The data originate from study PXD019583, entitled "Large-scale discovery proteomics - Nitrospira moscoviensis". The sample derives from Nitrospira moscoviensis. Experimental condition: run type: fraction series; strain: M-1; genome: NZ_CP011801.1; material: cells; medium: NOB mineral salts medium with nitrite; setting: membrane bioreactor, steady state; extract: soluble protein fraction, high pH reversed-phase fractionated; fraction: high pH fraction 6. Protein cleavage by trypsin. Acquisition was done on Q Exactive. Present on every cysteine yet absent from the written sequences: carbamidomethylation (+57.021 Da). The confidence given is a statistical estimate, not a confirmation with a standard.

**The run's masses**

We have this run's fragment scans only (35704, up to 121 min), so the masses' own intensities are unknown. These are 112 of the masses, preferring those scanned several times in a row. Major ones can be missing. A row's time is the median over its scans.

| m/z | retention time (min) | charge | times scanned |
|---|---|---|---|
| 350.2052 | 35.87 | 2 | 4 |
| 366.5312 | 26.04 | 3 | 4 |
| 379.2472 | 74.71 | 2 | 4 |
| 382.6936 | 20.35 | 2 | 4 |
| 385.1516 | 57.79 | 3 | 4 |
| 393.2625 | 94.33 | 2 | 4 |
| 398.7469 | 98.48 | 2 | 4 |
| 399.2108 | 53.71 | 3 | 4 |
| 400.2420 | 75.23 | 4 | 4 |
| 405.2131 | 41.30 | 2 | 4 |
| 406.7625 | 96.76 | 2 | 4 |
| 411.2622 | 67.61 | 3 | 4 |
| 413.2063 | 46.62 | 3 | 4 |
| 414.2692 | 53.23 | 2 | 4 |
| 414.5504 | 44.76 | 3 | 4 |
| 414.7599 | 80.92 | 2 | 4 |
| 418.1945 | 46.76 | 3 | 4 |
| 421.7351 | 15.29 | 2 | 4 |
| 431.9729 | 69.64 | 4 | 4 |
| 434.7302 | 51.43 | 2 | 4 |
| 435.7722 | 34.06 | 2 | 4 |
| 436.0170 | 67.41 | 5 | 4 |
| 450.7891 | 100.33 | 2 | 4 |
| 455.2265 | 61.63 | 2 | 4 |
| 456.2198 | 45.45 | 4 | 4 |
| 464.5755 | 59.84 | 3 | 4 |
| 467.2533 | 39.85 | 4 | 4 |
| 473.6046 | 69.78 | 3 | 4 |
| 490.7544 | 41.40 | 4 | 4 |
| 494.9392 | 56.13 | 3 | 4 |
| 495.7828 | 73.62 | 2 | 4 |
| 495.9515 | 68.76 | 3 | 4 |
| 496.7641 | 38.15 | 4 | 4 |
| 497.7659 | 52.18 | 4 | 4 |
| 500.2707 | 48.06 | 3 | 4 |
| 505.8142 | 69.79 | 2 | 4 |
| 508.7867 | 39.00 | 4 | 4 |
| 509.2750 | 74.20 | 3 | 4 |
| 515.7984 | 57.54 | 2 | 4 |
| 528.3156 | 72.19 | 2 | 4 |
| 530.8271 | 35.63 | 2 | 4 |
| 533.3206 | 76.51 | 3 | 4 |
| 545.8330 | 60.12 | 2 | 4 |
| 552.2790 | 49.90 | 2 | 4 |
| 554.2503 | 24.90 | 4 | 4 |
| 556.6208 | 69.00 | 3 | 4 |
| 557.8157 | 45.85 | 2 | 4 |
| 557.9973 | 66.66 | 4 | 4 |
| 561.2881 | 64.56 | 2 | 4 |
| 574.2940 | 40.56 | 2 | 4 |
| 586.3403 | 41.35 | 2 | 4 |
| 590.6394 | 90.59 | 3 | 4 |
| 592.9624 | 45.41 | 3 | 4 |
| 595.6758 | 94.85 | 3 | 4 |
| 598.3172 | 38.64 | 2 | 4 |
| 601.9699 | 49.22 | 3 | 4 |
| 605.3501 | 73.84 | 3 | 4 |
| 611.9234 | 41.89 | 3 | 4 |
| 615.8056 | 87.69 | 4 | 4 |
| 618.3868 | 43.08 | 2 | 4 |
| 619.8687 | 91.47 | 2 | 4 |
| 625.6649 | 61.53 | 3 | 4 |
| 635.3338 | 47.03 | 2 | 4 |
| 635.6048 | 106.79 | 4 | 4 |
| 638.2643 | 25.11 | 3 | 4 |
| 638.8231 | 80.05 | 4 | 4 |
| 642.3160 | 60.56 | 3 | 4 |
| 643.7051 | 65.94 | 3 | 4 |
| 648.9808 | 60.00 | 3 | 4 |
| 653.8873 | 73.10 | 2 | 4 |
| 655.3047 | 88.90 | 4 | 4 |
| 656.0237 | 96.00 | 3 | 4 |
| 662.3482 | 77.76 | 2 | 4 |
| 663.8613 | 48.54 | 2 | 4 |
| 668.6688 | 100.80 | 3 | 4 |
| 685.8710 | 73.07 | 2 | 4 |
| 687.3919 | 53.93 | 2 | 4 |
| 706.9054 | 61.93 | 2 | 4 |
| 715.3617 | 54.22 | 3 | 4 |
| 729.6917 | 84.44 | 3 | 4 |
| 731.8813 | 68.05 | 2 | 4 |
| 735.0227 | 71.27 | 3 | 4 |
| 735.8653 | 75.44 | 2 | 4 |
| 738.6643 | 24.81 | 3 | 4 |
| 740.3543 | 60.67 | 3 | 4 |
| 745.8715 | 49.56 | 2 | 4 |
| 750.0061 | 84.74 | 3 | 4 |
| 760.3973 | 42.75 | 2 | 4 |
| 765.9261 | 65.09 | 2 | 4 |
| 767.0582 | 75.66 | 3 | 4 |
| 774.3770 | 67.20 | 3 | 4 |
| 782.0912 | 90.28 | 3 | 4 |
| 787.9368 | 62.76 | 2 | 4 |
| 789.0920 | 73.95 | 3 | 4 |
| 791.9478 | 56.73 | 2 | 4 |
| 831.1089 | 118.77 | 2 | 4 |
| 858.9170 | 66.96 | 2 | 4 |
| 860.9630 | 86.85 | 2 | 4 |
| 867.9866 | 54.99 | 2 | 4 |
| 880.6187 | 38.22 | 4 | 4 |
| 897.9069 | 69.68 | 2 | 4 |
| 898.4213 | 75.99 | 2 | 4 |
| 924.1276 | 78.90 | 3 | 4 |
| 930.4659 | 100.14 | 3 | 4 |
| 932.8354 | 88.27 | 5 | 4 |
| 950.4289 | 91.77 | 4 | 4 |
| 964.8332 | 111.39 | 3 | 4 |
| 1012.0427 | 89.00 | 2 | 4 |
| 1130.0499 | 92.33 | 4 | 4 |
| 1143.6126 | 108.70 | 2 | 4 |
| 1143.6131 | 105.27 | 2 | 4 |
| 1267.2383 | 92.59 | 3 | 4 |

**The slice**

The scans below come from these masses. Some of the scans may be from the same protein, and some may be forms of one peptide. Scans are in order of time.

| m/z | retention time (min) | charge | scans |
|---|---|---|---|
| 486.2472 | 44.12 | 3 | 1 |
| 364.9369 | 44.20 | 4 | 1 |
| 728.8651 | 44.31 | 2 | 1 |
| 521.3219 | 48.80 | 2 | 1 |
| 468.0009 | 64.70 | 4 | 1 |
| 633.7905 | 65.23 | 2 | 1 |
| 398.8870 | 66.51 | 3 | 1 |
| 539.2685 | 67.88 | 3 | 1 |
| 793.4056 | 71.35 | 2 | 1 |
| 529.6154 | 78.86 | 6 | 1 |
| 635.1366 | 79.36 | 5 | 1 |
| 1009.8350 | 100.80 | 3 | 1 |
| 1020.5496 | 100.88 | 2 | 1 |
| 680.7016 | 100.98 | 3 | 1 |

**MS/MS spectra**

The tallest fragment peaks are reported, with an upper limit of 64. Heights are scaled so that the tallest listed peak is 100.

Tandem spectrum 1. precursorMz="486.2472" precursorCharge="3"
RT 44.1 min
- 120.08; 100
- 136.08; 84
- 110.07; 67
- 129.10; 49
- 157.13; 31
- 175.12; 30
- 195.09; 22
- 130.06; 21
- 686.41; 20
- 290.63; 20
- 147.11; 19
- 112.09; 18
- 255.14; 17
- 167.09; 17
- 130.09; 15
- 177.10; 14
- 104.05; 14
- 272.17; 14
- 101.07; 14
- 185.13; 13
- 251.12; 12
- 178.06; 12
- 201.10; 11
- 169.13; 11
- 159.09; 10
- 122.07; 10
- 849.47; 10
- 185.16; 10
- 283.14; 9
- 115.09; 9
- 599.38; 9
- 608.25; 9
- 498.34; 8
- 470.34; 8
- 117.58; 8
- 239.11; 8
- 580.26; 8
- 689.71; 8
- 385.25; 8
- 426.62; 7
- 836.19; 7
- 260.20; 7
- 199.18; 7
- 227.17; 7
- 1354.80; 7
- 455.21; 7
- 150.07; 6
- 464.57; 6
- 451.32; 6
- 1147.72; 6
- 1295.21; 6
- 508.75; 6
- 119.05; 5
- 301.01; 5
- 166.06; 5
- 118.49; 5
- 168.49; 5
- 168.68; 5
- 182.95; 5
Candidates, best first:
1. GHEFHYSTLIPR, 0.99
Protein: Cobyrinate a,c-diamide synthase (cbiA, A0A0K2GBA6)
Annotated peaks:
- 120.08; 100 <imm. F>
- 136.08; 84 <imm. Y>
- 110.07; 67 <imm. H>
- 129.10; 49 <n/a>
- 157.13; 31 <n/a>
- 175.12; 30 <y1>
- 195.09; 22 <b2>
- 130.06; 21 <n/a>
- 686.41; 20 <y6>
- 290.63; 20 <n/a>
- 147.11; 19 <n/a>
- 112.09; 18 <imm. R-NH3>
- 255.14; 17 <y2-NH3>
- 167.09; 17 <a2>
- 130.09; 15 <n/a>
- 177.10; 14 <n/a>
- 104.05; 14 <n/a>
- 272.17; 14 <y2>
- 101.07; 14 <n/a>
- 185.13; 13 <n/a>
- 251.12; 12 <n/a>
- 178.06; 12 <n/a>
- 201.10; 11 <n/a>
- 169.13; 11 <n/a>
- 159.09; 10 <n/a>
- 122.07; 10 <n/a>
- 849.47; 10 <y7>
- 185.16; 10 <n/a>
- 283.14; 9 <n/a>
- 115.09; 9 <n/a>
- 599.38; 9 <y5>
- 608.25; 9 <b5>
- 498.34; 8 <y4>
- 470.34; 8 <n/a>
- 117.58; 8 <n/a>
- 239.11; 8 <n/a>
- 580.26; 8 <n/a>
- 689.71; 8 <n/a>
- 385.25; 8 <y3>
- 426.62; 7 <n/a>
- 836.19; 7 <n/a>
- 260.20; 7 <n/a>
- 199.18; 7 <internal-LI-CO>
- 227.17; 7 <internal-LI>
- 1354.80; 7 <n/a>
- 455.21; 7 <n/a>
- 150.07; 6 <n/a>
- 464.57; 6 <n/a>
- 451.32; 6 <n/a>
- 1147.72; 6 <n/a>
- 1295.21; 6 <n/a>
- 508.75; 6 <n/a>
- 119.05; 5 <n/a>
- 301.01; 5 <n/a>
- 166.06; 5 <n/a>
- 118.49; 5 <n/a>
- 168.49; 5 <n/a>
- 168.68; 5 <n/a>
- 182.95; 5 <n/a>

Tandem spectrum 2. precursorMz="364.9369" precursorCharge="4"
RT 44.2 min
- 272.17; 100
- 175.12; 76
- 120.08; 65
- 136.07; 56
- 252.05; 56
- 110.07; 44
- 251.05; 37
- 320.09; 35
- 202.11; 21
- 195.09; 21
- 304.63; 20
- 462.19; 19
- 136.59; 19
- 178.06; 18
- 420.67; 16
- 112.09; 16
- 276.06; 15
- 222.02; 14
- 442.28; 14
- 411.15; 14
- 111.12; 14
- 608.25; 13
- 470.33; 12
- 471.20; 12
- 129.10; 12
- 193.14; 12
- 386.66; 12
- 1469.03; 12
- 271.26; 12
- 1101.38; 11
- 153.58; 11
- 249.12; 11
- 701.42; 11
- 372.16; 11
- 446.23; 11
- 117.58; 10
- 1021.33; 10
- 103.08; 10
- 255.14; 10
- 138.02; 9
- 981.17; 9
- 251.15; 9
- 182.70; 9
Same neutral mass as scan 1, in a different charge state and at about the same time. Shared peaks include that scan's b2, b5, y1 and y2.
Candidates, best first:
1. GHEFHYSTLIPR, 0.90
Protein: Cobyrinate a,c-diamide synthase (cbiA, A0A0K2GBA6)
Annotated peaks:
- 272.17; 100 <y2>
- 175.12; 76 <y1>
- 120.08; 65 <imm. F>
- 136.07; 56 <imm. Y>
- 252.05; 56 <n/a>
- 110.07; 44 <imm. H>
- 251.05; 37 <n/a>
- 320.09; 35 <n/a>
- 202.11; 21 <n/a>
- 195.09; 21 <b2>
- 304.63; 20 <b5^2+>
- 462.19; 19 <n/a>
- 136.59; 19 <y2^2+>
- 178.06; 18 <n/a>
- 420.67; 16 <b7-H2O^2+>
- 112.09; 16 <imm. R-NH3>
- 276.06; 15 <n/a>
- 222.02; 14 <n/a>
- 442.28; 14 <n/a>
- 411.15; 14 <n/a>
- 111.12; 14 <n/a>
- 608.25; 13 <b5>
- 470.33; 12 <n/a>
- 471.20; 12 <b4>
- 129.10; 12 <n/a>
- 193.14; 12 <n/a>
- 386.66; 12 <n/a>
- 1469.03; 12 <n/a>
- 271.26; 12 <n/a>
- 1101.38; 11 <n/a>
- 153.58; 11 <n/a>
- 249.12; 11 <n/a>
- 701.42; 11 <n/a>
- 372.16; 11 <n/a>
- 446.23; 11 <n/a>
- 117.58; 10 <n/a>
- 1021.33; 10 <n/a>
- 103.08; 10 <n/a>
- 255.14; 10 <y2-NH3>
- 138.02; 9 <n/a>
- 981.17; 9 <n/a>
- 251.15; 9 <n/a>
- 182.70; 9 <n/a>

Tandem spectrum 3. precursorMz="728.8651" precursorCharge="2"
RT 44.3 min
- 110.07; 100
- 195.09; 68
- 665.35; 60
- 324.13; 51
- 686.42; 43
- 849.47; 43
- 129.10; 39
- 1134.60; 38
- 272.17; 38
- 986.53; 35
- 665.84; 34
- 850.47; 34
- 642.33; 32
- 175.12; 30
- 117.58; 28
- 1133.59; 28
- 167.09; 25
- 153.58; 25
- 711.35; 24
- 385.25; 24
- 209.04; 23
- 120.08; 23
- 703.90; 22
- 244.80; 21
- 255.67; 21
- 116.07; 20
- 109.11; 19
The same neutral mass as scan 2, at another charge and at about the same time. The peaks in common include that scan's b2, y1 and y2.
Candidates, best first:
1. GHEFHYSTLIPR, 0.99
Protein: Cobyrinate a,c-diamide synthase (cbiA, A0A0K2GBA6)
Annotated peaks:
- 110.07; 100 <imm. H>
- 195.09; 68 <b2>
- 665.35; 60 <n/a>
- 324.13; 51 <b3>
- 686.42; 43 <y6>
- 849.47; 43 <y7>
- 129.10; 39 <n/a>
- 1134.60; 38 <y9 13C>
- 272.17; 38 <y2>
- 986.53; 35 <y8>
- 665.84; 34 <n/a>
- 850.47; 34 <n/a>
- 642.33; 32 <n/a>
- 175.12; 30 <y1>
- 117.58; 28 <n/a>
- 1133.59; 28 <y9>
- 167.09; 25 <a2>
- 153.58; 25 <n/a>
- 711.35; 24 <n/a>
- 385.25; 24 <y3>
- 209.04; 23 <n/a>
- 120.08; 23 <imm. F>
- 703.90; 22 <n/a>
- 244.80; 21 <n/a>
- 255.67; 21 <n/a>
- 116.07; 20 <n/a>
- 109.11; 19 <n/a>

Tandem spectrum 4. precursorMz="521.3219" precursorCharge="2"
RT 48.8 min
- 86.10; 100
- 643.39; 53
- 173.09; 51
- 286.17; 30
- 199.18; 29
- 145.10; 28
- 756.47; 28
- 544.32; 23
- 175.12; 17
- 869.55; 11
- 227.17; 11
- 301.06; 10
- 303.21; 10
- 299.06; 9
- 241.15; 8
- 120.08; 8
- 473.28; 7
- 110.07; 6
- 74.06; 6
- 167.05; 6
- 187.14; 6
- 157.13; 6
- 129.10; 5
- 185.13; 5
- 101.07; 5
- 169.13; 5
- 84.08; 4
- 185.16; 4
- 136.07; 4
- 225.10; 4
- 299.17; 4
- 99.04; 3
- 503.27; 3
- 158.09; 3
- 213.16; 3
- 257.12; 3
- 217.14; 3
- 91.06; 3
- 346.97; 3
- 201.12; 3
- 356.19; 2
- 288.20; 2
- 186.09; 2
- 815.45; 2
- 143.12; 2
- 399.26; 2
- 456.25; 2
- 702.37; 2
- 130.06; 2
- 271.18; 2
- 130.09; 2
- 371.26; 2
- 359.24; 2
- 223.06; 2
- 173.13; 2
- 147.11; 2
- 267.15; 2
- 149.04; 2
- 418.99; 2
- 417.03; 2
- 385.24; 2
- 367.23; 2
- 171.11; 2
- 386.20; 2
Candidates, best first:
1. TALIVANALR, 0.99
Protein: Uncharacterized protein (NITMOv2_1725, A0A0K2GB22)
Annotated peaks:
- 86.10; 100 <imm. L/I>
- 643.39; 53 <y6>
- 173.09; 51 <b2>
- 286.17; 30 <b3>
- 199.18; 29 <internal-LI-CO>
- 145.10; 28 <a2>
- 756.47; 28 <y7>
- 544.32; 23 <y5>
- 175.12; 17 <y1>
- 869.55; 11 <y8>
- 227.17; 11 <internal-LI>
- 301.06; 10 <n/a>
- 303.21; 10 <n/a>
- 299.06; 9 <n/a>
- 241.15; 8 <n/a>
- 120.08; 8 <n/a>
- 473.28; 7 <y4>
- 110.07; 6 <n/a>
- 74.06; 6 <a1>
- 167.05; 6 <n/a>
- 187.14; 6 <n/a>
- 157.13; 6 <internal-AL-CO>
- 129.10; 5 <n/a>
- 185.13; 5 <internal-AL>
- 101.07; 5 <n/a>
- 169.13; 5 <n/a>
- 84.08; 4 <n/a>
- 185.16; 4 <internal-IV-CO>
- 136.07; 4 <n/a>
- 225.10; 4 <n/a>
- 299.17; 4 <internal-NAL>
- 99.04; 3 <n/a>
- 503.27; 3 <n/a>
- 158.09; 3 <y1-NH3>
- 213.16; 3 <internal-IV>
- 257.12; 3 <internal-ANA>
- 217.14; 3 <n/a>
- 91.06; 3 <n/a>
- 346.97; 3 <n/a>
- 201.12; 3 <n/a>
- 356.19; 2 <internal-VANA>
- 288.20; 2 <y2>
- 186.09; 2 <internal-AN>
- 815.45; 2 <n/a>
- 143.12; 2 <internal-VA-CO>
- 399.26; 2 <b4>
- 456.25; 2 <y4-NH3>
- 702.37; 2 <n/a>
- 130.06; 2 <n/a>
- 271.18; 2 <y2-NH3>
- 130.09; 2 <n/a>
- 371.26; 2 <a4>
- 359.24; 2 <y3>
- 223.06; 2 <n/a>
- 173.13; 2 <n/a>
- 147.11; 2 <n/a>
- 267.15; 2 <n/a>
- 149.04; 2 <n/a>
- 418.99; 2 <n/a>
- 417.03; 2 <n/a>
- 385.24; 2 <n/a>
- 367.23; 2 <n/a>
- 171.11; 2 <internal-VA>
- 386.20; 2 <n/a>

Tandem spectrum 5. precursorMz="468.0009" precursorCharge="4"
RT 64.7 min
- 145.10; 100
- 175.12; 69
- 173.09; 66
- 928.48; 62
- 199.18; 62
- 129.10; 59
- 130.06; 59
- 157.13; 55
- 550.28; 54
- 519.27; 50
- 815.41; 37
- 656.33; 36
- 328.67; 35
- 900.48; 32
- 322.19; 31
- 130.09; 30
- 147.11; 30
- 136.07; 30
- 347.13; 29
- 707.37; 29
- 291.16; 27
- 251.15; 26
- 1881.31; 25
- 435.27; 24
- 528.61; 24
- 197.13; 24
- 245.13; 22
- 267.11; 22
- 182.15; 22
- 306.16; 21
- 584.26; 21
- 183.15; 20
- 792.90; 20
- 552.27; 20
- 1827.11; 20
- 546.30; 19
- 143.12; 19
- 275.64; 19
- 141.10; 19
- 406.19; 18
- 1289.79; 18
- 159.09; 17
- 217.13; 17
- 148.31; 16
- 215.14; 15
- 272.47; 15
Candidates, best first:
1. TALPLRDDFAIHLDGSK, 0.90
Protein: Uncharacterized protein (NITMOv2_1725, A0A0K2GB22)
Annotated peaks:
- 145.10; 100 <a2>
- 175.12; 69 <n/a>
- 173.09; 66 <b2>
- 928.48; 62 <n/a>
- 199.18; 62 <n/a>
- 129.10; 59 <y1-H2O>
- 130.06; 59 <n/a>
- 157.13; 55 <n/a>
- 550.28; 54 <n/a>
- 519.27; 50 <y5>
- 815.41; 37 <n/a>
- 656.33; 36 <y6>
- 328.67; 35 <y6^2+>
- 900.48; 32 <n/a>
- 322.19; 31 <internal-AIH>
- 130.09; 30 <y1-NH3>
- 147.11; 30 <y1>
- 136.07; 30 <n/a>
- 347.13; 29 <n/a>
- 707.37; 29 <n/a>
- 291.16; 27 <y3>
- 251.15; 26 <n/a>
- 1881.31; 25 <n/a>
- 435.27; 24 <internal-AIHL>
- 528.61; 24 <y14^3+>
- 197.13; 24 <n/a>
- 245.13; 22 <n/a>
- 267.11; 22 <n/a>
- 182.15; 22 <n/a>
- 306.16; 21 <n/a>
- 584.26; 21 <n/a>
- 183.15; 20 <n/a>
- 792.90; 20 <n/a>
- 552.27; 20 <n/a>
- 1827.11; 20 <n/a>
- 546.30; 19 <n/a>
- 143.12; 19 <n/a>
- 275.64; 19 <n/a>
- 141.10; 19 <n/a>
- 406.19; 18 <y4>
- 1289.79; 18 <n/a>
- 159.09; 17 <n/a>
- 217.13; 17 <n/a>
- 148.31; 16 <n/a>
- 215.14; 15 <n/a>
- 272.47; 15 <n/a>

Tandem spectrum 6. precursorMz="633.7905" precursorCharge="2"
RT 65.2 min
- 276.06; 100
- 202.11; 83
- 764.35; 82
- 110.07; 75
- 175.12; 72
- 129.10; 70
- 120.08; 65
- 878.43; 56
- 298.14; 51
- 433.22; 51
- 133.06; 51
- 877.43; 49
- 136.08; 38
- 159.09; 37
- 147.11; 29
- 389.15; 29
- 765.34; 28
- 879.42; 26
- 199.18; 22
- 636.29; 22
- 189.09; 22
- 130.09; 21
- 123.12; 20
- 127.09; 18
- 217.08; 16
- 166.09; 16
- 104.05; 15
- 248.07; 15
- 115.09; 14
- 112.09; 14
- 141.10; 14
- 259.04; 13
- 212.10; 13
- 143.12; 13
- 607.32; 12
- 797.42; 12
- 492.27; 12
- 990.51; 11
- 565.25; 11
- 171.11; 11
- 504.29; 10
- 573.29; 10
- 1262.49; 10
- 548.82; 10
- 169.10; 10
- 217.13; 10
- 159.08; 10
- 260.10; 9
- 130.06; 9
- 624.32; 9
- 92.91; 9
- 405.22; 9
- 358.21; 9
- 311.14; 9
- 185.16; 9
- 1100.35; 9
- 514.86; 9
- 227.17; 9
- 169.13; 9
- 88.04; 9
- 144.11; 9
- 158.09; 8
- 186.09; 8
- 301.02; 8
Candidates, best first:
1. DCLLGAAGMMAR picked at isotope +1, 0.99
Protein: Cobyrinate a,c-diamide synthase (cbiA, A0A0K2GBA6)
Annotated peaks:
- 276.06; 100 <b2>
- 202.11; 83 <n/a>
- 764.35; 82 <y8>
- 110.07; 75 <n/a>
- 175.12; 72 <y1>
- 129.10; 70 <n/a>
- 120.08; 65 <n/a>
- 878.43; 56 <y9 13C>
- 298.14; 51 <n/a>
- 433.22; 51 <n/a>
- 133.06; 51 <n/a>
- 877.43; 49 <y9>
- 136.08; 38 <n/a>
- 159.09; 37 <n/a>
- 147.11; 29 <n/a>
- 389.15; 29 <b3>
- 765.34; 28 <n/a>
- 879.42; 26 <n/a>
- 199.18; 22 <n/a>
- 636.29; 22 <y6>
- 189.09; 22 <n/a>
- 130.09; 21 <n/a>
- 123.12; 20 <n/a>
- 127.09; 18 <n/a>
- 217.08; 16 <n/a>
- 166.09; 16 <n/a>
- 104.05; 15 <imm. M>
- 248.07; 15 <a2>
- 115.09; 14 <n/a>
- 112.09; 14 <imm. R-NH3>
- 141.10; 14 <n/a>
- 259.04; 13 <n/a>
- 212.10; 13 <n/a>
- 143.12; 13 <n/a>
- 607.32; 12 <n/a>
- 797.42; 12 <n/a>
- 492.27; 12 <n/a>
- 990.51; 11 <y10>
- 565.25; 11 <y5>
- 171.11; 11 <n/a>
- 504.29; 10 <n/a>
- 573.29; 10 <n/a>
- 1262.49; 10 <n/a>
- 548.82; 10 <n/a>
- 169.10; 10 <n/a>
- 217.13; 10 <n/a>
- 159.08; 10 <n/a>
- 260.10; 9 <internal-AGM>
- 130.06; 9 <n/a>
- 624.32; 9 <n/a>
- 92.91; 9 <n/a>
- 405.22; 9 <n/a>
- 358.21; 9 <n/a>
- 311.14; 9 <n/a>
- 185.16; 9 <n/a>
- 1100.35; 9 <n/a>
- 514.86; 9 <n/a>
- 227.17; 9 <n/a>
- 169.13; 9 <n/a>
- 88.04; 9 <a1>
- 144.11; 9 <n/a>
- 158.09; 8 <y1-NH3>
- 186.09; 8 <n/a>
- 301.02; 8 <n/a>

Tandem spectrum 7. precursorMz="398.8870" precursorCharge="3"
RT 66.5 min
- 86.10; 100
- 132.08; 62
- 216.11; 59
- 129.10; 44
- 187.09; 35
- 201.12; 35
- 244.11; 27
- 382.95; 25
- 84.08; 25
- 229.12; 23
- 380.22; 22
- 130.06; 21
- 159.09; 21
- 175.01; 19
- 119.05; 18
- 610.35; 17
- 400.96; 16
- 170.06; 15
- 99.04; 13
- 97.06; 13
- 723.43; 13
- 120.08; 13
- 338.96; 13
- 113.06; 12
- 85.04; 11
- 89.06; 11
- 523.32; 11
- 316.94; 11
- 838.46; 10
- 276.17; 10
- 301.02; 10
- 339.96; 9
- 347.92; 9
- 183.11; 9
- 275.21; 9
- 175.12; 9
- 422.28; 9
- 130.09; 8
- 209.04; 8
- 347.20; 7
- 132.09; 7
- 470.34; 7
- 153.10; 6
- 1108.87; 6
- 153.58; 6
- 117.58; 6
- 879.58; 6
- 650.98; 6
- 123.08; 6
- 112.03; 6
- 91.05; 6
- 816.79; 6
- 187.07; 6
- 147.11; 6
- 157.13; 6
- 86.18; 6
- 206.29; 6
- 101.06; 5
Candidates, best first:
1. GWLDLSTFKK, 0.98
Protein: Uncharacterized protein (NITMOv2_1725, A0A0K2GB22)
Annotated peaks:
- 86.10; 100 <imm. L/I>
- 132.08; 62 <n/a>
- 216.11; 59 <a2>
- 129.10; 44 <y1-H2O>
- 187.09; 35 <n/a>
- 201.12; 35 <n/a>
- 244.11; 27 <b2>
- 382.95; 25 <n/a>
- 84.08; 25 <imm. K-NH3>
- 229.12; 23 <n/a>
- 380.22; 22 <n/a>
- 130.06; 21 <n/a>
- 159.09; 21 <imm. W>
- 175.01; 19 <n/a>
- 119.05; 18 <n/a>
- 610.35; 17 <y5>
- 400.96; 16 <n/a>
- 170.06; 15 <n/a>
- 99.04; 13 <n/a>
- 97.06; 13 <n/a>
- 723.43; 13 <y6>
- 120.08; 13 <imm. F>
- 338.96; 13 <n/a>
- 113.06; 12 <n/a>
- 85.04; 11 <n/a>
- 89.06; 11 <n/a>
- 523.32; 11 <y4>
- 316.94; 11 <n/a>
- 838.46; 10 <y7>
- 276.17; 10 <n/a>
- 301.02; 10 <n/a>
- 339.96; 9 <n/a>
- 347.92; 9 <n/a>
- 183.11; 9 <n/a>
- 275.21; 9 <y2>
- 175.12; 9 <n/a>
- 422.28; 9 <y3>
- 130.09; 8 <y1-NH3>
- 209.04; 8 <n/a>
- 347.20; 7 <n/a>
- 132.09; 7 <n/a>
- 470.34; 7 <n/a>
- 153.10; 6 <n/a>
- 1108.87; 6 <n/a>
- 153.58; 6 <n/a>
- 117.58; 6 <n/a>
- 879.58; 6 <n/a>
- 650.98; 6 <n/a>
- 123.08; 6 <n/a>
- 112.03; 6 <n/a>
- 91.05; 6 <n/a>
- 816.79; 6 <n/a>
- 187.07; 6 <n/a>
- 147.11; 6 <y1>
- 157.13; 6 <n/a>
- 86.18; 6 <n/a>
- 206.29; 6 <n/a>
- 101.06; 5 <n/a>

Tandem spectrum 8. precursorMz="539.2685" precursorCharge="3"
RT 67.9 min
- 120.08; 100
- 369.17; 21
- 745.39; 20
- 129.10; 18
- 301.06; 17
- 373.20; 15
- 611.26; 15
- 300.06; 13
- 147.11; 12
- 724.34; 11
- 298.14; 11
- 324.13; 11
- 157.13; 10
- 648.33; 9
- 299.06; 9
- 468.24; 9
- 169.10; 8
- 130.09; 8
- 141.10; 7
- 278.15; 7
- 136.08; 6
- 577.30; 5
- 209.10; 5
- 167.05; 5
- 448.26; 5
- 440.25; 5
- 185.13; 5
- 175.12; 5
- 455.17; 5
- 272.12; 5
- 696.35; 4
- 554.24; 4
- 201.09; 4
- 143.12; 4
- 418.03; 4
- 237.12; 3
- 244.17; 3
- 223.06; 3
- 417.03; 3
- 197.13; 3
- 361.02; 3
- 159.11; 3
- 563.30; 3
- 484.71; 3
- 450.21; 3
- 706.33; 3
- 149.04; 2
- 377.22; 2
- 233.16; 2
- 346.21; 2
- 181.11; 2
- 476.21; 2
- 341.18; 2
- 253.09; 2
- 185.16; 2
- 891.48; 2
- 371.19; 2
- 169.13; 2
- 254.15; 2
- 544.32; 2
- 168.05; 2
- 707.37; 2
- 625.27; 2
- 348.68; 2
Candidates, best first:
1. AHDMVGLFPAEAVMK, 0.99
Protein: Cobyrinate a,c-diamide synthase (cbiA, A0A0K2GBA6)
Annotated peaks:
- 120.08; 100 <imm. F>
- 369.17; 21 <internal-PAEA>
- 745.39; 20 <y7>
- 129.10; 18 <y1-H2O>
- 301.06; 17 <n/a>
- 373.20; 15 <y7^2+>
- 611.26; 15 <b6>
- 300.06; 13 <n/a>
- 147.11; 12 <y1>
- 724.34; 11 <b7>
- 298.14; 11 <internal-PAE>
- 324.13; 11 <b3>
- 157.13; 10 <n/a>
- 648.33; 9 <y6>
- 299.06; 9 <n/a>
- 468.24; 9 <internal-PAEAV>
- 169.10; 8 <internal-PA>
- 130.09; 8 <y1-NH3>
- 141.10; 7 <internal-PA-CO>
- 278.15; 7 <y2>
- 136.08; 6 <n/a>
- 577.30; 5 <y5>
- 209.10; 5 <b2>
- 167.05; 5 <n/a>
- 448.26; 5 <y4>
- 440.25; 5 <n/a>
- 185.13; 5 <n/a>
- 175.12; 5 <n/a>
- 455.17; 5 <b4>
- 272.12; 5 <internal-AEA>
- 696.35; 4 <a7>
- 554.24; 4 <b5>
- 201.09; 4 <internal-AE>
- 143.12; 4 <n/a>
- 418.03; 4 <n/a>
- 237.12; 3 <n/a>
- 244.17; 3 <n/a>
- 223.06; 3 <n/a>
- 417.03; 3 <n/a>
- 197.13; 3 <n/a>
- 361.02; 3 <n/a>
- 159.11; 3 <n/a>
- 563.30; 3 <n/a>
- 484.71; 3 <n/a>
- 450.21; 3 <n/a>
- 706.33; 3 <b7-H2O>
- 149.04; 2 <n/a>
- 377.22; 2 <y3>
- 233.16; 2 <n/a>
- 346.21; 2 <n/a>
- 181.11; 2 <a2>
- 476.21; 2 <n/a>
- 341.18; 2 <n/a>
- 253.09; 2 <internal-HD>
- 185.16; 2 <n/a>
- 891.48; 2 <n/a>
- 371.19; 2 <internal-AEAV>
- 169.13; 2 <n/a>
- 254.15; 2 <n/a>
- 544.32; 2 <n/a>
- 168.05; 2 <n/a>
- 707.37; 2 <n/a>
- 625.27; 2 <n/a>
- 348.68; 2 <n/a>

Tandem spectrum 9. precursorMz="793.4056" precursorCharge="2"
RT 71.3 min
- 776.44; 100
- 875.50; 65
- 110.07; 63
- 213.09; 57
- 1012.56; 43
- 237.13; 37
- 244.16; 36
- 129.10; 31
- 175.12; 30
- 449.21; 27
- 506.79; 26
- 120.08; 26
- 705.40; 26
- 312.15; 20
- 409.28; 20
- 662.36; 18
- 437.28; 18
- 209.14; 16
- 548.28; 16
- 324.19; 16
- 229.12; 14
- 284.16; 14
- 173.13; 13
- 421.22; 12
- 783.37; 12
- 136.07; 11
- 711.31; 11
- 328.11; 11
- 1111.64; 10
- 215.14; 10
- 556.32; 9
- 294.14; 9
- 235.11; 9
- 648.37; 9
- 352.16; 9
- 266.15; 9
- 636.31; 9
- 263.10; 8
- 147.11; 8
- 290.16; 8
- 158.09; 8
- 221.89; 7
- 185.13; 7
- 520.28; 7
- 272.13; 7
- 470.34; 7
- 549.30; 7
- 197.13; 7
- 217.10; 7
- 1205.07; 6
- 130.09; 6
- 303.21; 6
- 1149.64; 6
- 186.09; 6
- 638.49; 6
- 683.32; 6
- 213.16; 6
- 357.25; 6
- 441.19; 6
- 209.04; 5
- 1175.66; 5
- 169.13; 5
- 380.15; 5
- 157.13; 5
Candidates, best first:
1. FDPDVHVAGVLFNR, 0.99
Protein: Cobyrinate a,c-diamide synthase (cbiA, A0A0K2GBA6)
Annotated peaks:
- 776.44; 100 <y7>
- 875.50; 65 <y8>
- 110.07; 63 <imm. H>
- 213.09; 57 <internal-DP>
- 1012.56; 43 <y9>
- 237.13; 37 <internal-VH>
- 244.16; 36 <n/a>
- 129.10; 31 <n/a>
- 175.12; 30 <y1>
- 449.21; 27 <internal-PDVH>
- 506.79; 26 <y9^2+>
- 120.08; 26 <imm. F>
- 705.40; 26 <y6>
- 312.15; 20 <internal-PDV>
- 409.28; 20 <n/a>
- 662.36; 18 <y12^2+>
- 437.28; 18 <n/a>
- 209.14; 16 <internal-VH-CO>
- 548.28; 16 <internal-PDVHV>
- 324.19; 16 <n/a>
- 229.12; 14 <n/a>
- 284.16; 14 <n/a>
- 173.13; 13 <n/a>
- 421.22; 12 <n/a>
- 783.37; 12 <n/a>
- 136.07; 11 <n/a>
- 711.31; 11 <b6>
- 328.11; 11 <internal-DPD>
- 1111.64; 10 <y10>
- 215.14; 10 <n/a>
- 556.32; 9 <y10^2+>
- 294.14; 9 <n/a>
- 235.11; 9 <a2>
- 648.37; 9 <y5>
- 352.16; 9 <internal-DVH>
- 266.15; 9 <n/a>
- 636.31; 9 <n/a>
- 263.10; 8 <b2>
- 147.11; 8 <n/a>
- 290.16; 8 <n/a>
- 158.09; 8 <y1-NH3>
- 221.89; 7 <n/a>
- 185.13; 7 <n/a>
- 520.28; 7 <n/a>
- 272.13; 7 <y2-NH3>
- 470.34; 7 <n/a>
- 549.30; 7 <y4>
- 197.13; 7 <n/a>
- 217.10; 7 <n/a>
- 1205.07; 6 <n/a>
- 130.09; 6 <n/a>
- 303.21; 6 <n/a>
- 1149.64; 6 <n/a>
- 186.09; 6 <n/a>
- 638.49; 6 <n/a>
- 683.32; 6 <a6>
- 213.16; 6 <internal-VL>
- 357.25; 6 <n/a>
- 441.19; 6 <n/a>
- 209.04; 5 <n/a>
- 1175.66; 5 <n/a>
- 169.13; 5 <n/a>
- 380.15; 5 <n/a>
- 157.13; 5 <n/a>

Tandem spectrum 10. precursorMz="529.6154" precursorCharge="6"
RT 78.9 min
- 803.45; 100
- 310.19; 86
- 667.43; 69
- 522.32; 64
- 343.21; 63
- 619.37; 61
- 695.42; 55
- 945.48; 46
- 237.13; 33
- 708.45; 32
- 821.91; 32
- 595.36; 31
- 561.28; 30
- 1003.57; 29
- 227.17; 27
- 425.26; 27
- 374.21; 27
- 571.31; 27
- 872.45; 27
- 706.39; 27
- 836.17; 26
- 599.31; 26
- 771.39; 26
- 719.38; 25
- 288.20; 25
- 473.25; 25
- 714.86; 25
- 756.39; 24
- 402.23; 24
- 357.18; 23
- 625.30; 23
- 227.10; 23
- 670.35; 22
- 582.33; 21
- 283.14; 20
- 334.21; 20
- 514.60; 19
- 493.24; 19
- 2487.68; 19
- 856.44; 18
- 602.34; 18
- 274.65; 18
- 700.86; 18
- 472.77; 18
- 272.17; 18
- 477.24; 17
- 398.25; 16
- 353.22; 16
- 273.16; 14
Candidates, best first:
1. AAAETIDVDRVEALAHGAGHLASLPSPPHLR picked at isotope +1, 0.90
Protein: Cobyrinate a,c-diamide synthase (cbiA, A0A0K2GBA6)
Annotated peaks:
- 803.45; 100 <y7>
- 310.19; 86 <y5^2+>
- 667.43; 69 <n/a>
- 522.32; 64 <y4>
- 343.21; 63 <n/a>
- 619.37; 61 <y5>
- 695.42; 55 <n/a>
- 945.48; 46 <n/a>
- 237.13; 33 <n/a>
- 708.45; 32 <n/a>
- 821.91; 32 <n/a>
- 595.36; 31 <n/a>
- 561.28; 30 <n/a>
- 1003.57; 29 <y9>
- 227.17; 27 <n/a>
- 425.26; 27 <y3>
- 374.21; 27 <n/a>
- 571.31; 27 <n/a>
- 872.45; 27 <y25^3+>
- 706.39; 27 <y6>
- 836.17; 26 <n/a>
- 599.31; 26 <n/a>
- 771.39; 26 <b8>
- 719.38; 25 <n/a>
- 288.20; 25 <y2>
- 473.25; 25 <n/a>
- 714.86; 25 <n/a>
- 756.39; 24 <n/a>
- 402.23; 24 <y7^2+>
- 357.18; 23 <n/a>
- 625.30; 23 <n/a>
- 227.10; 23 <n/a>
- 670.35; 22 <n/a>
- 582.33; 21 <n/a>
- 283.14; 20 <n/a>
- 334.21; 20 <n/a>
- 514.60; 19 <n/a>
- 493.24; 19 <n/a>
- 2487.68; 19 <n/a>
- 856.44; 18 <n/a>
- 602.34; 18 <y5-NH3>
- 274.65; 18 <n/a>
- 700.86; 18 <n/a>
- 472.77; 18 <n/a>
- 272.17; 18 <n/a>
- 477.24; 17 <n/a>
- 398.25; 16 <n/a>
- 353.22; 16 <n/a>
- 273.16; 14 <n/a>

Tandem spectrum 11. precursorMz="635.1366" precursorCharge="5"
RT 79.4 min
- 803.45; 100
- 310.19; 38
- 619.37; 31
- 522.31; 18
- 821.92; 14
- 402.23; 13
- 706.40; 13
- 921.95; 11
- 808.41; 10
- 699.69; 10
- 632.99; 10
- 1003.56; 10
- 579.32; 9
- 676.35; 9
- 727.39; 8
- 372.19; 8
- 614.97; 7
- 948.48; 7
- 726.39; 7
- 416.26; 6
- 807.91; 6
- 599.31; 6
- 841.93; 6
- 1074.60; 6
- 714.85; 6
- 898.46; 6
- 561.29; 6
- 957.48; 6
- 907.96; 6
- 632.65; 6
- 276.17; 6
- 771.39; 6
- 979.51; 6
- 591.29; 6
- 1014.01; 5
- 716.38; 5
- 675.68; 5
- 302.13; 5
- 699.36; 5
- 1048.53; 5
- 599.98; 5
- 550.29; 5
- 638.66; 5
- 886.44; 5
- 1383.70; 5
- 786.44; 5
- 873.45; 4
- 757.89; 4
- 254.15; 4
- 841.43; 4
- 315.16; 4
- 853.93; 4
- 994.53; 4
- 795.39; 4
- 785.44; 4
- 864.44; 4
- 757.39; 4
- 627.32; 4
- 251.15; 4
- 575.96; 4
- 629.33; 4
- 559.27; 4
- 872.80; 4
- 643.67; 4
Candidates, best first:
1. AAAETIDVDRVEALAHGAGHLASLPSPPHLR, 0.60
Protein: Cobyrinate a,c-diamide synthase (cbiA, A0A0K2GBA6), if the peptide is right
Annotated peaks:
- 803.45; 100 <y7>
- 310.19; 38 <y5^2+>
- 619.37; 31 <y5>
- 522.31; 18 <y4>
- 821.92; 14 <n/a>
- 402.23; 13 <y7^2+>
- 706.40; 13 <y6>
- 921.95; 11 <n/a>
- 808.41; 10 <n/a>
- 699.69; 10 <n/a>
- 632.99; 10 <n/a>
- 1003.56; 10 <y9>
- 579.32; 9 <n/a>
- 676.35; 9 <n/a>
- 727.39; 8 <n/a>
- 372.19; 8 <n/a>
- 614.97; 7 <n/a>
- 948.48; 7 <n/a>
- 726.39; 7 <n/a>
- 416.26; 6 <n/a>
- 807.91; 6 <n/a>
- 599.31; 6 <n/a>
- 841.93; 6 <n/a>
- 1074.60; 6 <y10>
- 714.85; 6 <n/a>
- 898.46; 6 <n/a>
- 561.29; 6 <n/a>
- 957.48; 6 <n/a>
- 907.96; 6 <n/a>
- 632.65; 6 <n/a>
- 276.17; 6 <n/a>
- 771.39; 6 <b8>
- 979.51; 6 <n/a>
- 591.29; 6 <n/a>
- 1014.01; 5 <n/a>
- 716.38; 5 <n/a>
- 675.68; 5 <n/a>
- 302.13; 5 <internal-AET>
- 699.36; 5 <n/a>
- 1048.53; 5 <n/a>
- 599.98; 5 <n/a>
- 550.29; 5 <n/a>
- 638.66; 5 <n/a>
- 886.44; 5 <n/a>
- 1383.70; 5 <n/a>
- 786.44; 5 <n/a>
- 873.45; 4 <n/a>
- 757.89; 4 <n/a>
- 254.15; 4 <n/a>
- 841.43; 4 <n/a>
- 315.16; 4 <n/a>
- 853.93; 4 <n/a>
- 994.53; 4 <n/a>
- 795.39; 4 <n/a>
- 785.44; 4 <y7-H2O>
- 864.44; 4 <n/a>
- 757.39; 4 <n/a>
- 627.32; 4 <n/a>
- 251.15; 4 <internal-HL>
- 575.96; 4 <n/a>
- 629.33; 4 <n/a>
- 559.27; 4 <n/a>
- 872.80; 4 <n/a>
- 643.67; 4 <n/a>

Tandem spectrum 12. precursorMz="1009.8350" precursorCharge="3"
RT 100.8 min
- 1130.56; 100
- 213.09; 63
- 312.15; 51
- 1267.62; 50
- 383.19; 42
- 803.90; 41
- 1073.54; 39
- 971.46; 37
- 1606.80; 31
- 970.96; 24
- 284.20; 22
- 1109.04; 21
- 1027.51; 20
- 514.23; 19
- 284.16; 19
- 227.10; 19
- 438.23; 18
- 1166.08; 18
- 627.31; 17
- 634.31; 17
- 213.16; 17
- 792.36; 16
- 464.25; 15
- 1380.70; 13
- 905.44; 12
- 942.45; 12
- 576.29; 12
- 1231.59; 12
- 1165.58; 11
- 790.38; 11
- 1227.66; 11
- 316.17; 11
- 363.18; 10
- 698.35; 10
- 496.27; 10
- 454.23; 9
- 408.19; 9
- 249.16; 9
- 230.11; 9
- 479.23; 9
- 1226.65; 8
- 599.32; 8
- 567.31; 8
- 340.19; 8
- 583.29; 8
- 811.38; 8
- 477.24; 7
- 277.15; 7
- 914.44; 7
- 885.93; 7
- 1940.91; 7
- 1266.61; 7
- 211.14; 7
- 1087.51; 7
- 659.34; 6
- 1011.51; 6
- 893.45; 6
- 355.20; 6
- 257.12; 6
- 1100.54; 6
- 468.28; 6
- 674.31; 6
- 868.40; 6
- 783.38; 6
Candidates, best first:
1. ALPDVAMLYLGGGYPELHGPALSENVGMR, 0.99
Protein: Cobyrinate a,c-diamide synthase (cbiA, A0A0K2GBA6)
Annotated peaks:
- 1130.56; 100 <y11>
- 213.09; 63 <internal-PD>
- 312.15; 51 <internal-PDV>
- 1267.62; 50 <y12>
- 383.19; 42 <internal-PDVA>
- 803.90; 41 <y15^2+>
- 1073.54; 39 <y10>
- 971.46; 37 <y19^2+ 13C>
- 1606.80; 31 <y15>
- 970.96; 24 <y19^2+>
- 284.20; 22 <n/a>
- 1109.04; 21 <y21^2+>
- 1027.51; 20 <y20^2+>
- 514.23; 19 <internal-PDVAM>
- 284.16; 19 <n/a>
- 227.10; 19 <internal-PE>
- 438.23; 18 <n/a>
- 1166.08; 18 <y22^2+ 13C>
- 627.31; 17 <internal-PDVAML>
- 634.31; 17 <y12^2+>
- 213.16; 17 <n/a>
- 792.36; 16 <y7>
- 464.25; 15 <n/a>
- 1380.70; 13 <y13>
- 905.44; 12 <y8>
- 942.45; 12 <y18^2+>
- 576.29; 12 <y5>
- 1231.59; 12 <n/a>
- 1165.58; 11 <y22^2+>
- 790.38; 11 <n/a>
- 1227.66; 11 <n/a>
- 316.17; 11 <internal-AML>
- 363.18; 10 <y3>
- 698.35; 10 <b7>
- 496.27; 10 <b5>
- 454.23; 9 <n/a>
- 408.19; 9 <internal-MLY>
- 249.16; 9 <internal-LY-CO>
- 230.11; 9 <n/a>
- 479.23; 9 <internal-AMLY>
- 1226.65; 8 <n/a>
- 599.32; 8 <n/a>
- 567.31; 8 <b6>
- 340.19; 8 <internal-PEL>
- 583.29; 8 <n/a>
- 811.38; 8 <n/a>
- 477.24; 7 <internal-PELH>
- 277.15; 7 <internal-LY>
- 914.44; 7 <n/a>
- 885.93; 7 <n/a>
- 1940.91; 7 <y19>
- 1266.61; 7 <y24^2+>
- 211.14; 7 <internal-LP>
- 1087.51; 7 <n/a>
- 659.34; 6 <n/a>
- 1011.51; 6 <n/a>
- 893.45; 6 <n/a>
- 355.20; 6 <n/a>
- 257.12; 6 <n/a>
- 1100.54; 6 <y21-NH3^2+>
- 468.28; 6 <a5>
- 674.31; 6 <n/a>
- 868.40; 6 <n/a>
- 783.38; 6 <n/a>

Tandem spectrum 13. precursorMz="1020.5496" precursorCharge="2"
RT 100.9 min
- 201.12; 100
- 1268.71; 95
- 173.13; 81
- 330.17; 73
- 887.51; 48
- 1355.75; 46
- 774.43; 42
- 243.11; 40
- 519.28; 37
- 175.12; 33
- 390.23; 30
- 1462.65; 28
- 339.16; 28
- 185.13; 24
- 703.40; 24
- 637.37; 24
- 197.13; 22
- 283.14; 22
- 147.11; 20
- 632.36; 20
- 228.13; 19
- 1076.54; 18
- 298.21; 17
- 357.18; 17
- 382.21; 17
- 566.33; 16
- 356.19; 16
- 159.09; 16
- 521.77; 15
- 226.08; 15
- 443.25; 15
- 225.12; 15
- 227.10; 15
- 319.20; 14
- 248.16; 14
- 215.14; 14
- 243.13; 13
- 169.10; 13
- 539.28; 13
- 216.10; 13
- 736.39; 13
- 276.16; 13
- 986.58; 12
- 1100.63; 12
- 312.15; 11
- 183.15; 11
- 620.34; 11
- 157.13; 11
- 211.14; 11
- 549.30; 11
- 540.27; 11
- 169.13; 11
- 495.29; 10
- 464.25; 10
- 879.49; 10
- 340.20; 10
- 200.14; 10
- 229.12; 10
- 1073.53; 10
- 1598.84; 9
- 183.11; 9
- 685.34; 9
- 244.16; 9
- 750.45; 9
Candidates, best first:
1. TVELNQSPANVLAAIEAATK, 0.99
Protein: Uncharacterized protein (NITMOv2_1725, A0A0K2GB22)
Annotated peaks:
- 201.12; 100 <b2>
- 1268.71; 95 <y13>
- 173.13; 81 <a2>
- 330.17; 73 <b3>
- 887.51; 48 <y9>
- 1355.75; 46 <y14>
- 774.43; 42 <y8>
- 243.11; 40 <internal-NQ>
- 519.28; 37 <y5>
- 175.12; 33 <n/a>
- 390.23; 30 <y4>
- 1462.65; 28 <n/a>
- 339.16; 28 <internal-ELN-H2O>
- 185.13; 24 <internal-LA>
- 703.40; 24 <y7>
- 637.37; 24 <n/a>
- 197.13; 22 <n/a>
- 283.14; 22 <internal-PAN>
- 147.11; 20 <y1>
- 632.36; 20 <y6>
- 228.13; 19 <internal-LN>
- 1076.54; 18 <n/a>
- 298.21; 17 <n/a>
- 357.18; 17 <internal-ELN>
- 382.21; 17 <internal-PANV>
- 566.33; 16 <internal-PANVLA>
- 356.19; 16 <internal-LNQ>
- 159.09; 16 <n/a>
- 521.77; 15 <n/a>
- 226.08; 15 <n/a>
- 443.25; 15 <b4>
- 225.12; 15 <internal-EL-H2O>
- 227.10; 15 <n/a>
- 319.20; 14 <y3>
- 248.16; 14 <y2>
- 215.14; 14 <internal-EL-CO>
- 243.13; 13 <internal-EL>
- 169.10; 13 <internal-PA>
- 539.28; 13 <b5-H2O>
- 216.10; 13 <internal-QS>
- 736.39; 13 <n/a>
- 276.16; 13 <n/a>
- 986.58; 12 <y10>
- 1100.63; 12 <y11>
- 312.15; 11 <b3-H2O>
- 183.15; 11 <n/a>
- 620.34; 11 <n/a>
- 157.13; 11 <internal-LA-CO>
- 211.14; 11 <n/a>
- 549.30; 11 <n/a>
- 540.27; 11 <b5-NH3>
- 169.13; 11 <n/a>
- 495.29; 10 <internal-PANVL>
- 464.25; 10 <n/a>
- 879.49; 10 <n/a>
- 340.20; 10 <n/a>
- 200.14; 10 <internal-LN-CO>
- 229.12; 10 <internal-VE>
- 1073.53; 10 <n/a>
- 1598.84; 9 <n/a>
- 183.11; 9 <b2-H2O>
- 685.34; 9 <b6>
- 244.16; 9 <n/a>
- 750.45; 9 <n/a>

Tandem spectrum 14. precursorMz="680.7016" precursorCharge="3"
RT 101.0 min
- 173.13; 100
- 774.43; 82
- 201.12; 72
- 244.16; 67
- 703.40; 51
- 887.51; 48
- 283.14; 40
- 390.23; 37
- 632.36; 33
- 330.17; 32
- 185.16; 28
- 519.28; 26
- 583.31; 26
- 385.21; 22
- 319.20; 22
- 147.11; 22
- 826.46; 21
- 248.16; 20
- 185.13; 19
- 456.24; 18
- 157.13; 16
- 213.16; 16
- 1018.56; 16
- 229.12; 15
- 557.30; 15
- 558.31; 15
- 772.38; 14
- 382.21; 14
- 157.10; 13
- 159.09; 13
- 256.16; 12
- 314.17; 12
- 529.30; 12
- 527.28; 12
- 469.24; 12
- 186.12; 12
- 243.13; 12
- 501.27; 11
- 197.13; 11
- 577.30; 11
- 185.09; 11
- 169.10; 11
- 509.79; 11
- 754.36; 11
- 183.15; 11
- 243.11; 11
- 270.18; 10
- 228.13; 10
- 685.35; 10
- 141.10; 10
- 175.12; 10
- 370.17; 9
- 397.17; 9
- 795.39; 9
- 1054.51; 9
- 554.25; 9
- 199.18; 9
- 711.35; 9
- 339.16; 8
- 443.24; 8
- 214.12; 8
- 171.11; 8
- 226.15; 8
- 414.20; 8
The same neutral mass as scan 13, at another charge and at about the same time. Recurring here: scan 13's y2, y3, y4, y5, y6, y7, y8 and y9.
Candidates, best first:
1. TVELNQSPANVLAAIEAATK, 0.99
Protein: Uncharacterized protein (NITMOv2_1725, A0A0K2GB22)
Annotated peaks:
- 173.13; 100 <a2>
- 774.43; 82 <y8>
- 201.12; 72 <b2>
- 244.16; 67 <n/a>
- 703.40; 51 <y7>
- 887.51; 48 <y9>
- 283.14; 40 <internal-PAN>
- 390.23; 37 <y4>
- 632.36; 33 <y6>
- 330.17; 32 <b3>
- 185.16; 28 <internal-VL-CO>
- 519.28; 26 <y5>
- 583.31; 26 <n/a>
- 385.21; 22 <internal-AAIE>
- 319.20; 22 <y3>
- 147.11; 22 <y1>
- 826.46; 21 <n/a>
- 248.16; 20 <y2>
- 185.13; 19 <internal-LA>
- 456.24; 18 <internal-VELN>
- 157.13; 16 <internal-LA-CO>
- 213.16; 16 <internal-VL>
- 1018.56; 16 <n/a>
- 229.12; 15 <internal-VE>
- 557.30; 15 <b5>
- 558.31; 15 <n/a>
- 772.38; 14 <b7>
- 382.21; 14 <internal-PANV>
- 157.10; 13 <internal-SP-CO>
- 159.09; 13 <n/a>
- 256.16; 12 <internal-LAA>
- 314.17; 12 <internal-AIE>
- 529.30; 12 <a5>
- 527.28; 12 <n/a>
- 469.24; 12 <n/a>
- 186.12; 12 <internal-NV-CO>
- 243.13; 12 <internal-EL>
- 501.27; 11 <n/a>
- 197.13; 11 <n/a>
- 577.30; 11 <n/a>
- 185.09; 11 <internal-SP>
- 169.10; 11 <internal-PA>
- 509.79; 11 <n/a>
- 754.36; 11 <b7-H2O>
- 183.15; 11 <n/a>
- 243.11; 11 <internal-NQ>
- 270.18; 10 <n/a>
- 228.13; 10 <internal-LN>
- 685.35; 10 <b6>
- 141.10; 10 <internal-PA-CO>
- 175.12; 10 <n/a>
- 370.17; 9 <internal-SPAN>
- 397.17; 9 <n/a>
- 795.39; 9 <n/a>
- 1054.51; 9 <b10>
- 554.25; 9 <n/a>
- 199.18; 9 <n/a>
- 711.35; 9 <n/a>
- 339.16; 8 <n/a>
- 443.24; 8 <b4>
- 214.12; 8 <internal-NV>
- 171.11; 8 <n/a>
- 226.15; 8 <n/a>
- 414.20; 8 <n/a>

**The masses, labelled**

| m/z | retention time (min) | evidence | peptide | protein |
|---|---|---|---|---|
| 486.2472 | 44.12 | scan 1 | GHEFHYSTLIPR | cbiA |
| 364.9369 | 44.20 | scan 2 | GHEFHYSTLIPR | cbiA |
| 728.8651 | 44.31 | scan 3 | GHEFHYSTLIPR | cbiA |
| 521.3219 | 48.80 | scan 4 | TALIVANALR | Uncharacterized protein (A0A0K2GB22) |
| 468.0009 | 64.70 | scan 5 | TALPLRDDFAIHLDGSK | Uncharacterized protein (A0A0K2GB22) |
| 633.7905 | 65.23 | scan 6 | DCLLGAAGMMAR picked at isotope +1 | cbiA |
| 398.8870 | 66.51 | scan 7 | GWLDLSTFKK | Uncharacterized protein (A0A0K2GB22) |
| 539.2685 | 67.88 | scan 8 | AHDMVGLFPAEAVMK | cbiA |
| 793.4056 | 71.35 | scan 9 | FDPDVHVAGVLFNR | cbiA |
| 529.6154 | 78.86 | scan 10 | AAAETIDVDRVEALAHGAGHLASLPSPPHLR picked at isotope +1 | cbiA |
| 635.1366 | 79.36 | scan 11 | AAAETIDVDRVEALAHGAGHLASLPSPPHLR (uncertain) | cbiA, if the peptide is right |
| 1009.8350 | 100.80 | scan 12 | ALPDVAMLYLGGGYPELHGPALSENVGMR | cbiA |
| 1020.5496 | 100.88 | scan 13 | TVELNQSPANVLAAIEAATK | Uncharacterized protein (A0A0K2GB22) |
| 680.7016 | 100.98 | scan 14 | TVELNQSPANVLAAIEAATK | Uncharacterized protein (A0A0K2GB22) |

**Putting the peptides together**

- Scans 1, 2, 3, 6, 8, 9, 10 and 12: 6 peptides of Cobyrinate a,c-diamide synthase (cbiA, A0A0K2GBA6). These scans cover residues 140-153, 212-242, 289-317, 351-365 and 381-404 of its 468 residues. Scan 11 may belong here too.
- Scans 4, 5, 7, 13 and 14: 4 peptides of Uncharacterized protein (NITMOv2_1725, A0A0K2GB22). These scans cover residues 178-187, 227-243, 570-579 and 825-844 of its 851 residues.